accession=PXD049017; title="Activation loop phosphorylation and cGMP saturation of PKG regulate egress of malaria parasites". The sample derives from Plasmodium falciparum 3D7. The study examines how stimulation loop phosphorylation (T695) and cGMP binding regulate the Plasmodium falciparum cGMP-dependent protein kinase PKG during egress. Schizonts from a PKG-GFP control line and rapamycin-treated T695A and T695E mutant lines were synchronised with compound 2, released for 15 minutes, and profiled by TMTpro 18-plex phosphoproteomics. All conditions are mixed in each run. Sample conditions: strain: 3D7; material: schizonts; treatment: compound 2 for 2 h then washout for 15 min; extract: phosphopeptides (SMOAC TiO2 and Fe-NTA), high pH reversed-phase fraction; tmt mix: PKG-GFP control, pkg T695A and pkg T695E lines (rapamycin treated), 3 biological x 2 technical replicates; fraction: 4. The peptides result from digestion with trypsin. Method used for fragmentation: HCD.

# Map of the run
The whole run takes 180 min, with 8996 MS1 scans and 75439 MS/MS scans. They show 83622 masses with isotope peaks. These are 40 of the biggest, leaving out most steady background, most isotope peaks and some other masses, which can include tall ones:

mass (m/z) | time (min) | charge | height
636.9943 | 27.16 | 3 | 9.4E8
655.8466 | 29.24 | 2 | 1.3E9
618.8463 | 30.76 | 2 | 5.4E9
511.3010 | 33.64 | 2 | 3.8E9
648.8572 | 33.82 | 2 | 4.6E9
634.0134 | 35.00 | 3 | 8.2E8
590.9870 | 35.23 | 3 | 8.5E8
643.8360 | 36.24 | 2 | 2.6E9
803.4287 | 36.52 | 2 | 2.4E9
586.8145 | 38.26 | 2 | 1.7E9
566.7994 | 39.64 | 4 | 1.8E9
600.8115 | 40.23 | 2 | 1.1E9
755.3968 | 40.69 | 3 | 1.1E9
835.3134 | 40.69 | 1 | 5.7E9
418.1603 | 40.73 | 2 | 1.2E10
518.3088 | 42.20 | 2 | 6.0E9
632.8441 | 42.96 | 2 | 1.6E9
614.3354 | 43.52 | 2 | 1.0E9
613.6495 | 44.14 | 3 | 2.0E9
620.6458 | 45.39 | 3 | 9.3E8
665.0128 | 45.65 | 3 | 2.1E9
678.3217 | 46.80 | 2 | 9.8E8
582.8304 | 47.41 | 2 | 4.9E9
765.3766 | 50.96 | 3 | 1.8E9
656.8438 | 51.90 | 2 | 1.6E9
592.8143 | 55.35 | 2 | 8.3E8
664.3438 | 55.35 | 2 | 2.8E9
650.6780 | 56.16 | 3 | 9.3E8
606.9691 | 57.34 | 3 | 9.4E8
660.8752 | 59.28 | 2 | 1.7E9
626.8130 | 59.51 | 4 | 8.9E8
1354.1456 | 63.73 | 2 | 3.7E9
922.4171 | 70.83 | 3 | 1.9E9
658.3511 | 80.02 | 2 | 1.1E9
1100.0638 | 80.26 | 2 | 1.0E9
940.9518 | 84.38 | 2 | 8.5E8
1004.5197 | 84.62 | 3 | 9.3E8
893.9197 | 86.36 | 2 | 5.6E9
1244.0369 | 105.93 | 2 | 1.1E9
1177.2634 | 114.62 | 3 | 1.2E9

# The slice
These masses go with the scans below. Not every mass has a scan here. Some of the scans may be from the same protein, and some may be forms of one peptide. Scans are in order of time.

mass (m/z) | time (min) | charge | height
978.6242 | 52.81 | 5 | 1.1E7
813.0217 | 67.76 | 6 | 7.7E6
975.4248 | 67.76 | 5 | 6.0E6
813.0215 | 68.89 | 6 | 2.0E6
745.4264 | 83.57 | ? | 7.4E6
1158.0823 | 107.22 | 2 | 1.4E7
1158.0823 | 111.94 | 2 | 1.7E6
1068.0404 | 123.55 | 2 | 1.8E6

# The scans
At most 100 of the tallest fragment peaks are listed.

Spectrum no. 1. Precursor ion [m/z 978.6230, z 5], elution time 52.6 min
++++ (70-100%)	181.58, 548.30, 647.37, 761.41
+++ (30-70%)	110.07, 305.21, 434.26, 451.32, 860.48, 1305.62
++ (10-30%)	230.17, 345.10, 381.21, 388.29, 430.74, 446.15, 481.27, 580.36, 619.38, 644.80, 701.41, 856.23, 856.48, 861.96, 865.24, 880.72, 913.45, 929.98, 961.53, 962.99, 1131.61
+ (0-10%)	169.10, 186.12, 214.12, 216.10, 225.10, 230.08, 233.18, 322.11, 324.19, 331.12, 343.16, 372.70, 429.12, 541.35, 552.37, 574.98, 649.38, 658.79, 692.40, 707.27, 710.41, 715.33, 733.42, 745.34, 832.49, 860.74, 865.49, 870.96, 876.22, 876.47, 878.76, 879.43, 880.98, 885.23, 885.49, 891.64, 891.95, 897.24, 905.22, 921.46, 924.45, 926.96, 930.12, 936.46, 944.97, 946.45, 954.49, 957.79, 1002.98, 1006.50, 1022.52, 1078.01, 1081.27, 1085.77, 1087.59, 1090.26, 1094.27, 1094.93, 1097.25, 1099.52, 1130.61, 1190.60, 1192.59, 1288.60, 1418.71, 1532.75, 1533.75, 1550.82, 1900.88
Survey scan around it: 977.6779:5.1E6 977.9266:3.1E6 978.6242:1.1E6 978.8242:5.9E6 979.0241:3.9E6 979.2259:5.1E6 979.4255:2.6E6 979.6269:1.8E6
Candidate: [TMTpro]-ENVNVTNDDINIHSM[Oxidation]VS[Phospho]NHHS[Phospho]DHS[Phospho]DHSNK[TMTpro]S[Phospho]EK[TMTpro] (confidence 25%); alternatively [TMTpro]-ENVNVTNDDINIHS[Phospho]M[Oxidation]VSNHHS[Phospho]DHS[Phospho]DHSNK[TMTpro]S[Phospho]EK[TMTpro] (confidence 15%); alternatively [TMTpro]-ENVNVTNDDINIHSM[Oxidation]VSNHHS[Phospho]DHS[Phospho]DHS[Phospho]NK[TMTpro]S[Phospho]EK[TMTpro] (confidence 10%); alternatively [TMTpro]-ENVNVTNDDINIHS[Phospho]M[Oxidation]VS[Phospho]NHHS[Phospho]DHSDHSNK[TMTpro]S[Phospho]EK[TMTpro] (confidence 10%)
Annotation (best match):
110.07: immonium H
186.12: internal NV-28
214.12: internal NV
216.10: internal TN
225.10: internal HS
230.08: internal ND
305.21: intact tag
331.12: internal TND
343.16: internal DIN
345.10: internal NDD
434.26: b1
446.15: internal TNDD
451.32: y1
541.35: y4-98(2+)
548.30: b2
580.36: y2
619.38: a3
647.37: b3
649.38: y3-98
710.41: y7-98(2+)
733.42: a4
761.41: b4
832.49: a5
860.48: b5
891.95: b13(2+)
926.96: b14-17(2+)
961.53: b6
1190.60: b8
1288.60: b9-17
1305.62: b9
1418.71: b10
1532.75: b11
1533.75: b11 13C

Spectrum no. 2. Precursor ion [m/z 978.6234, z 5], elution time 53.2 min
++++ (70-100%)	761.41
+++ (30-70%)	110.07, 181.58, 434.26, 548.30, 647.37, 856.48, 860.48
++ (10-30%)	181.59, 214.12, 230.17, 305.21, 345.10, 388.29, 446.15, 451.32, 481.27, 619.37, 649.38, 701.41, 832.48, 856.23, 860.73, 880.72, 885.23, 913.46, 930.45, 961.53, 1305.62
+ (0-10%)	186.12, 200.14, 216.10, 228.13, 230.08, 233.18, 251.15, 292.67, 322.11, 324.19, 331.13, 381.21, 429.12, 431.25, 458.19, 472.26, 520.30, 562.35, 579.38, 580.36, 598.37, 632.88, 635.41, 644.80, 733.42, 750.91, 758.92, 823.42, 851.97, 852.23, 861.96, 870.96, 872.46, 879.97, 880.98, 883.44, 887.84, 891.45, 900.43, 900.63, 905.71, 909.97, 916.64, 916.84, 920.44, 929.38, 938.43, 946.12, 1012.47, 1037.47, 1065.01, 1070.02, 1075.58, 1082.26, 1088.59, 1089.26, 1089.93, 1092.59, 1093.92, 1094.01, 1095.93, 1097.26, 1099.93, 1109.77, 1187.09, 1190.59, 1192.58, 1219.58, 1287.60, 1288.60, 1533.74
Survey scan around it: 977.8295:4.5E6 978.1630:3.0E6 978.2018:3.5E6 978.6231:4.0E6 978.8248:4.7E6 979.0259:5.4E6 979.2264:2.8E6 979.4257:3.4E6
Candidate: [TMTpro]-ENVNVTNDDINIHSM[Oxidation]VSNHHS[Phospho]DHS[Phospho]DHS[Phospho]NK[TMTpro]S[Phospho]EK[TMTpro] (confidence 20%); alternatively [TMTpro]-ENVNVTNDDINIHS[Phospho]M[Oxidation]VS[Phospho]NHHS[Phospho]DHSDHSNK[TMTpro]S[Phospho]EK[TMTpro] (confidence 10%); alternatively [TMTpro]-ENVNVTNDDINIHSM[Oxidation]VS[Phospho]NHHSDHS[Phospho]DHS[Phospho]NK[TMTpro]S[Phospho]EK[TMTpro] (confidence 10%); alternatively [TMTpro]-ENVNVTNDDINIHSM[Oxidation]VS[Phospho]NHHS[Phospho]DHSDHS[Phospho]NK[TMTpro]S[Phospho]EK[TMTpro] (confidence 10%)
Annotation (best match):
110.07: immonium H
186.12: internal NV-28
200.14: internal IN-28
214.12: internal NV
216.10: internal TN
228.13: internal IN
230.08: internal ND
251.15: internal IH
305.21: intact tag
331.13: internal TND
345.10: internal NDD
434.26: b1
446.15: internal TNDD
451.32: y1
458.19: internal NDDI
520.30: a2
548.30: b2
562.35: y2-18
580.36: y2
598.37: y5-98(2+)
619.37: a3
647.37: b3
649.38: y3-98
733.42: a4
761.41: b4
832.48: a5
860.48: b5
883.44: b13-17(2+)
961.53: b6
1075.58: b7
1190.59: b8
1287.60: b9-18
1288.60: b9-17
1305.62: b9

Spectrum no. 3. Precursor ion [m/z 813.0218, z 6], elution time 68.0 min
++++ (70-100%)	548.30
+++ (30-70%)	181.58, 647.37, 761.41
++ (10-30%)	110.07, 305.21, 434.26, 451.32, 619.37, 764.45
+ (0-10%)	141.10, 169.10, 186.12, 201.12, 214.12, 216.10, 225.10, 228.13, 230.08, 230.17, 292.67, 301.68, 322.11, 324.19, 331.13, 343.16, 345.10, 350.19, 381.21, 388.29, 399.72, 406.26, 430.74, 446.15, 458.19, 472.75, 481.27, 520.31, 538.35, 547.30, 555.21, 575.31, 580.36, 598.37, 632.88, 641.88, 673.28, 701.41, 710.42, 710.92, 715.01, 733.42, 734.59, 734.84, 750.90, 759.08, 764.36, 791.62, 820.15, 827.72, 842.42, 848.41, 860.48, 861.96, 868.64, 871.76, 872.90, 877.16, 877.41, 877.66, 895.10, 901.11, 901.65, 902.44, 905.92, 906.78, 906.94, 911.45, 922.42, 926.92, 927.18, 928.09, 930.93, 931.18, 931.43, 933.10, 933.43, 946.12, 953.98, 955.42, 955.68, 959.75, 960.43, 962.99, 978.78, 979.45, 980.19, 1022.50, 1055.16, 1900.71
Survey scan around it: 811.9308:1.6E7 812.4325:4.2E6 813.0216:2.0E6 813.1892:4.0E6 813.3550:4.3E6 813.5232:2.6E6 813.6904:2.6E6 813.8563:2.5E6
Candidate: [TMTpro]-ENVNVTNDDINIHS[Phospho]MVSNHHS[Phospho]DHS[Phospho]DHSNK[TMTpro]S[Phospho]EK[TMTpro] (confidence 10%); alternatively [TMTpro]-ENVNVTNDDINIHSMVS[Phospho]NHHS[Phospho]DHS[Phospho]DHSNK[TMTpro]S[Phospho]EK[TMTpro] (confidence 10%); alternatively [TMTpro]-ENVNVTNDDINIHS[Phospho]MVS[Phospho]NHHS[Phospho]DHSDHSNK[TMTpro]S[Phospho]EK[TMTpro] (confidence 10%); alternatively [TMTpro]-ENVNVTNDDINIHS[Phospho]MVS[Phospho]NHHSDHS[Phospho]DHSNK[TMTpro]S[Phospho]EK[TMTpro] (confidence 10%)
Annotation (best match):
110.07: immonium H
186.12: internal NV-28
201.12: internal VT
214.12: internal NV
216.10: internal TN
225.10: internal HS
228.13: internal IN
230.08: internal ND
305.21: intact tag
331.13: internal TND
343.16: internal DIN
345.10: internal NDD
406.26: a1
434.26: b1
446.15: internal TNDD
451.32: y1
458.19: internal NDDI
520.31: a2
548.30: b2
580.36: y2
598.37: y5-98(2+)
619.37: a3
641.88: y6-98(2+)
647.37: b3
710.42: y7-98(2+)
710.92: y7-98(2+) 13C
733.42: a4
761.41: b4
860.48: b5
960.43: y10-17(2+)

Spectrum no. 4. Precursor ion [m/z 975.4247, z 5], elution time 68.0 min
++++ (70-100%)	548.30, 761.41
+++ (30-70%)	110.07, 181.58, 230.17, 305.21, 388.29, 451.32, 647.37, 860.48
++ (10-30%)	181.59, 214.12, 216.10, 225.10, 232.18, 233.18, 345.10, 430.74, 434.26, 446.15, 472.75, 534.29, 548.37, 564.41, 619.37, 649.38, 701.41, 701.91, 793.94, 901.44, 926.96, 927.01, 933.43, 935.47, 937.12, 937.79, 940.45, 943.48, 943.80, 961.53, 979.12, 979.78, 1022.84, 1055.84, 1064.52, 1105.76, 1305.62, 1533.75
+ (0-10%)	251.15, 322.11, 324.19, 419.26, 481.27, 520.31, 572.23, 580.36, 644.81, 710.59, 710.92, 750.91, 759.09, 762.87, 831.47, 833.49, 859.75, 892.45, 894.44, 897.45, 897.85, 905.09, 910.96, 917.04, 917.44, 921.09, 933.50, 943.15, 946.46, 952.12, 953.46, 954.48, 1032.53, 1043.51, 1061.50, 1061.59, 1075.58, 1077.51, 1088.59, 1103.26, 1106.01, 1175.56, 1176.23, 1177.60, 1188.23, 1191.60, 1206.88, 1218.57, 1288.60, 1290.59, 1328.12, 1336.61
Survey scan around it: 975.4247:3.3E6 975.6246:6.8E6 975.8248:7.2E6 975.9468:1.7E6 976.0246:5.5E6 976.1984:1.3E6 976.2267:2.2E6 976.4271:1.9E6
Candidate: [TMTpro]-ENVNVTNDDINIHSMVSNHHS[Phospho]DHS[Phospho]DHS[Phospho]NK[TMTpro]S[Phospho]EK[TMTpro] (confidence 25%); alternatively [TMTpro]-ENVNVTNDDINIHSMVS[Phospho]NHHSDHS[Phospho]DHS[Phospho]NK[TMTpro]S[Phospho]EK[TMTpro] (confidence 15%); alternatively [TMTpro]-ENVNVTNDDINIHSMVS[Phospho]NHHS[Phospho]DHS[Phospho]DHSNK[TMTpro]S[Phospho]EK[TMTpro] (confidence 15%); alternatively [TMTpro]-ENVNVTNDDINIHSMVS[Phospho]NHHS[Phospho]DHSDHS[Phospho]NK[TMTpro]S[Phospho]EK[TMTpro] (confidence 10%)
Annotation (best match):
110.07: immonium H
305.21: intact tag
345.10: internal NDD
434.26: b1
446.15: internal TNDD
451.32: y1
520.31: a2
548.30: b2
580.36: y2
619.37: a3
647.37: b3
649.38: y3-98
761.41: b4
860.48: b5
926.96: b14-17(2+)
935.47: b14(2+)
961.53: b6
1075.58: b7
1288.60: b9-17
1305.62: b9

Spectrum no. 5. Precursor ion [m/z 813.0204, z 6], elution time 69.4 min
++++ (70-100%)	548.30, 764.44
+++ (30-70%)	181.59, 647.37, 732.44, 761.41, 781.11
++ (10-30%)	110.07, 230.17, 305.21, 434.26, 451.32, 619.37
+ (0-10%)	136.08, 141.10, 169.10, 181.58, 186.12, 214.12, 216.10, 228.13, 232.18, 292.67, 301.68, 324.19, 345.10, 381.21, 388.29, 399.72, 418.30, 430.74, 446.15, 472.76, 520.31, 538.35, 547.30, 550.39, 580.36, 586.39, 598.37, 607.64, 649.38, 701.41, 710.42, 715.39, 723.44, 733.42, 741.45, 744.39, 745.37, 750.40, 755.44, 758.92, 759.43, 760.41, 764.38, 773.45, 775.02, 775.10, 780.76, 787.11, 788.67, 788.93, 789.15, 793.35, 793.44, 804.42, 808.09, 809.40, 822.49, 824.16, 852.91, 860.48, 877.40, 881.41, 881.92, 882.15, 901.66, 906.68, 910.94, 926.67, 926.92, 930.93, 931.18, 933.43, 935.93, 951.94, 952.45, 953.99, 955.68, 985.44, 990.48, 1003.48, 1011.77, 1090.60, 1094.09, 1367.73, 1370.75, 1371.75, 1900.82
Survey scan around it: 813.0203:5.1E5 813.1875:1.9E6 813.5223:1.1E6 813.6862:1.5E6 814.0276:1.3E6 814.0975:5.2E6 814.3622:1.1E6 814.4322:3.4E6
Candidate: [TMTpro]-ENVNVT[Phospho]NDDINIHS[Phospho]MVSNHHS[Phospho]DHSDHSNK[TMTpro]S[Phospho]EK[TMTpro] (confidence 10%); alternatively [TMTpro]-ENVNVT[Phospho]NDDINIHSMVSNHHS[Phospho]DHS[Phospho]DHSNK[TMTpro]S[Phospho]EK[TMTpro] (confidence 10%); alternatively [TMTpro]-ENVNVT[Phospho]NDDINIHS[Phospho]MVSNHHSDHS[Phospho]DHSNK[TMTpro]S[Phospho]EK[TMTpro] (confidence 10%); alternatively [TMTpro]-ENVNVT[Phospho]NDDINIHSMVS[Phospho]NHHS[Phospho]DHSDHSNK[TMTpro]S[Phospho]EK[TMTpro] (confidence 10%)
Annotation (best match):
110.07: immonium H
305.21: intact tag
345.10: internal NDD
434.26: b1
451.32: y1
520.31: a2
548.30: b2
580.36: y2
598.37: y5-98(2+)
619.37: a3
647.37: b3
649.38: y3-98
710.42: y7-98(2+)
733.42: a4
744.39: b4-17
750.40: y7-18(2+)
761.41: b4
860.48: b5

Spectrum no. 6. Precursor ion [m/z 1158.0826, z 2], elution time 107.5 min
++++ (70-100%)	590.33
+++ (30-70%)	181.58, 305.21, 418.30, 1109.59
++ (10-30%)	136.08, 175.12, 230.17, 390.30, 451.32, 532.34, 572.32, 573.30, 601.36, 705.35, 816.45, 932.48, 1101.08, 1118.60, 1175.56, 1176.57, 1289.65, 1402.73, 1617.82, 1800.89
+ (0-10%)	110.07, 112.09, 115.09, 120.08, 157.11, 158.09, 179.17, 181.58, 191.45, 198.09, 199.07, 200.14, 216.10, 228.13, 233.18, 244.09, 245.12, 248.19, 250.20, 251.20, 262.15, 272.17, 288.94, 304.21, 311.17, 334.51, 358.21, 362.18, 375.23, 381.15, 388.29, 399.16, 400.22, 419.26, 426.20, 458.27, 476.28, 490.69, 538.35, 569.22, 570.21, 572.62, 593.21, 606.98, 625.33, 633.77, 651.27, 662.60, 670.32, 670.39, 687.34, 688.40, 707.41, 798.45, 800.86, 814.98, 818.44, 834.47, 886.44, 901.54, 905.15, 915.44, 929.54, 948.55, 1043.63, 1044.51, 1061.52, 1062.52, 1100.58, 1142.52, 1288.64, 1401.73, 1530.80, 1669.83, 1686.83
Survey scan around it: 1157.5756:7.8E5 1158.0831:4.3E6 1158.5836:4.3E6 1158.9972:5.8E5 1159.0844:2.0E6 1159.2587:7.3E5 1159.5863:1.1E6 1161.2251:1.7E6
Candidate: [TMTpro]-LNS[Phospho]SQLLNENLDNTLSR (confidence 75%); alternatively [TMTpro]-LNSS[Phospho]QLLNENLDNTLSR (confidence 25%)
Annotation (best match):
112.09: immonium R-17
157.11: y1-18
158.09: y1-17
175.12: y1
198.09: internal SQ-18
200.14: internal LN-28
216.10: internal SQ
228.13: internal LN
244.09: internal NE
245.12: y2-17
262.15: y2
305.21: intact tag
358.21: y3-17
375.23: y3
390.30: a1
418.30: b1
458.27: y4-18
476.28: y4
532.34: b2
572.32: y5-18
573.30: y5-17
590.33: y5
601.36: b3-98
687.34: y6-18
688.40: b4-98
705.35: y6
816.45: b5-98
818.44: y7
929.54: b6-98
932.48: y8
1061.52: y9
1062.52: y9 13C
1175.56: y10
1176.57: y10 13C
1288.64: y11
1289.65: y11 13C
1401.73: y12

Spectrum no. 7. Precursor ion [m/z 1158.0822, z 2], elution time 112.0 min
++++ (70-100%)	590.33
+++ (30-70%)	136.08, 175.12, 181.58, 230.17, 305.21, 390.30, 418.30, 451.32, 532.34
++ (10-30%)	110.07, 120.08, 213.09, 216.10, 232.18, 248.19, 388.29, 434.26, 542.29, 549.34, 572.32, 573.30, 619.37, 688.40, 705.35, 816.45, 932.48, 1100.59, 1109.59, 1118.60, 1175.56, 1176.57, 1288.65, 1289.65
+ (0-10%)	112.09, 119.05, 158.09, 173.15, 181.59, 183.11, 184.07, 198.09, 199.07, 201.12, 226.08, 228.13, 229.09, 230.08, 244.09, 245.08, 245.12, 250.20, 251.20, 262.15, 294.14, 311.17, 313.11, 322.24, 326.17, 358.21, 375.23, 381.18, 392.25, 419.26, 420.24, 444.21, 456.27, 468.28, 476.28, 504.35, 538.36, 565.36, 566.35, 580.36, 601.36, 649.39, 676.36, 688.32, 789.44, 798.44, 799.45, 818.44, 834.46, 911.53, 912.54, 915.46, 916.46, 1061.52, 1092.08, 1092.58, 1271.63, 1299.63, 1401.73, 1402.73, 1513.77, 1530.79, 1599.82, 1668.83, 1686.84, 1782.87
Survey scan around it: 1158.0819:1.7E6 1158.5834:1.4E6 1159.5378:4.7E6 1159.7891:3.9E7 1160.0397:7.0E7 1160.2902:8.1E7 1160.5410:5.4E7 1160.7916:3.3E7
Candidate: [TMTpro]-LNSS[Phospho]QLLNENLDNTLSR (confidence 98%)
Annotation:
112.09: immonium R-17
158.09: y1-17
175.12: y1
245.12: y2-17
262.15: y2
305.21: intact tag
358.21: y3-17
375.23: y3
390.30: a1
418.30: b1
444.21: internal LDNT
476.28: y4
504.35: a2
532.34: b2
572.32: y5-18
573.30: y5-17
590.33: y5
601.36: b3-18
619.37: b3
688.32: y6-17
688.40: b4-98
705.35: y6
816.45: b5-98
818.44: y7
915.46: y8-17
916.46: y8-17 13C
932.48: y8
1061.52: y9
1175.56: y10
1271.63: y11-17
1288.65: y11
1401.73: y12
1402.73: y12 13C

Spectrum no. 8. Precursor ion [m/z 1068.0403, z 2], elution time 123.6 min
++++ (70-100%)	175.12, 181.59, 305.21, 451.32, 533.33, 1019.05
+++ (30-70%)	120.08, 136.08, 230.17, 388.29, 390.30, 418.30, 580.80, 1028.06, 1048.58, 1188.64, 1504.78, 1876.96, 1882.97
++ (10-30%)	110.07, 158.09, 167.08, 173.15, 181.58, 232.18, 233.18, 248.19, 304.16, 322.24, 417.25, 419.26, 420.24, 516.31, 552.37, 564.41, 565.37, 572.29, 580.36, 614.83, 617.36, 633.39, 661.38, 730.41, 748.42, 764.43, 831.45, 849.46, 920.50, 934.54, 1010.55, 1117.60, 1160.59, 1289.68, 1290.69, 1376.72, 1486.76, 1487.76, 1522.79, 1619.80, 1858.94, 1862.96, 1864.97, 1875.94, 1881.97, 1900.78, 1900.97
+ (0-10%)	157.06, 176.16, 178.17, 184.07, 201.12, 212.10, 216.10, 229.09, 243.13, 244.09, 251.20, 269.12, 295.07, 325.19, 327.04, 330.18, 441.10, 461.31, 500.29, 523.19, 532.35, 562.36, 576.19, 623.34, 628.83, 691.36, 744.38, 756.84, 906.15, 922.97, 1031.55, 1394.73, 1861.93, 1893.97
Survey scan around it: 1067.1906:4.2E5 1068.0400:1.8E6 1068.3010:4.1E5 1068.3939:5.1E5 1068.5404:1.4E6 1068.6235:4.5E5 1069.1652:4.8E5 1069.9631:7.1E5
Candidate: [TMTpro]-LDQSTAS[Phospho]NGLFTVIER (confidence 99%)
Annotation:
120.08: immonium F
158.09: y1-17
175.12: y1
201.12: internal TV
216.10: internal QS
243.13: internal IE
244.09: internal DQ
304.16: y2
305.21: intact tag
390.30: a1
417.25: y3
418.30: b1
516.31: y4
533.33: b2
617.36: y5
633.39: a3
661.38: b3
730.41: b4-18
748.42: b4
764.43: y6
831.45: b5-18
849.46: b5
920.50: b6
934.54: y8
1019.05: parent-98(2+)
1031.55: y9-17
1048.58: y9
1117.60: y10-98
1160.59: b9-98
1188.64: y11-98
1289.68: y12-98
1290.69: y12-98 13C
1376.72: y13-98
1504.78: y14-98
1619.80: y15-98

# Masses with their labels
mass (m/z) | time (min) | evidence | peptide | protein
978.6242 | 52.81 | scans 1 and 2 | [TMTpro]-ENVNVTNDDINIHSM[Oxidation]VS[Phospho]NHHS[Phospho]DHS[Phospho]DHSNK[TMTpro]S[Phospho]EK[TMTpro] (only a guess) | Uncharacterized protein (O97255), if the peptide is right
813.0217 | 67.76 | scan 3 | [TMTpro]-ENVNVTNDDINIHS[Phospho]MVSNHHS[Phospho]DHS[Phospho]DHSNK[TMTpro]S[Phospho]EK[TMTpro] (only a guess) | Uncharacterized protein (O97255), if the peptide is right
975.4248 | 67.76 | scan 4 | [TMTpro]-ENVNVTNDDINIHSMVSNHHS[Phospho]DHS[Phospho]DHS[Phospho]NK[TMTpro]S[Phospho]EK[TMTpro] (only a guess) | Uncharacterized protein (O97255), if the peptide is right
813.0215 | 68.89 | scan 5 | [TMTpro]-ENVNVT[Phospho]NDDINIHS[Phospho]MVSNHHS[Phospho]DHSDHSNK[TMTpro]S[Phospho]EK[TMTpro] (only a guess) | Uncharacterized protein (O97255), if the peptide is right
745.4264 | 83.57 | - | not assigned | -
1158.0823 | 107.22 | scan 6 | [TMTpro]-LNS[Phospho]SQLLNENLDNTLSR (site uncertain) | Uncharacterized protein (O97255)
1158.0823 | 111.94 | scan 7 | [TMTpro]-LNSS[Phospho]QLLNENLDNTLSR | Uncharacterized protein (O97255)
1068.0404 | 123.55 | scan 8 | [TMTpro]-LDQSTAS[Phospho]NGLFTVIER | Uncharacterized protein (O97255)

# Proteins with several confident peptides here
- Scans 6, 7 and 8: 2 peptides of Uncharacterized protein (PF3D7_0307700, O97255). These scans cover residues 11-26 and 87-103 of its 1826 residues. Scans 1, 2, 3, 4 and 5 may belong here too.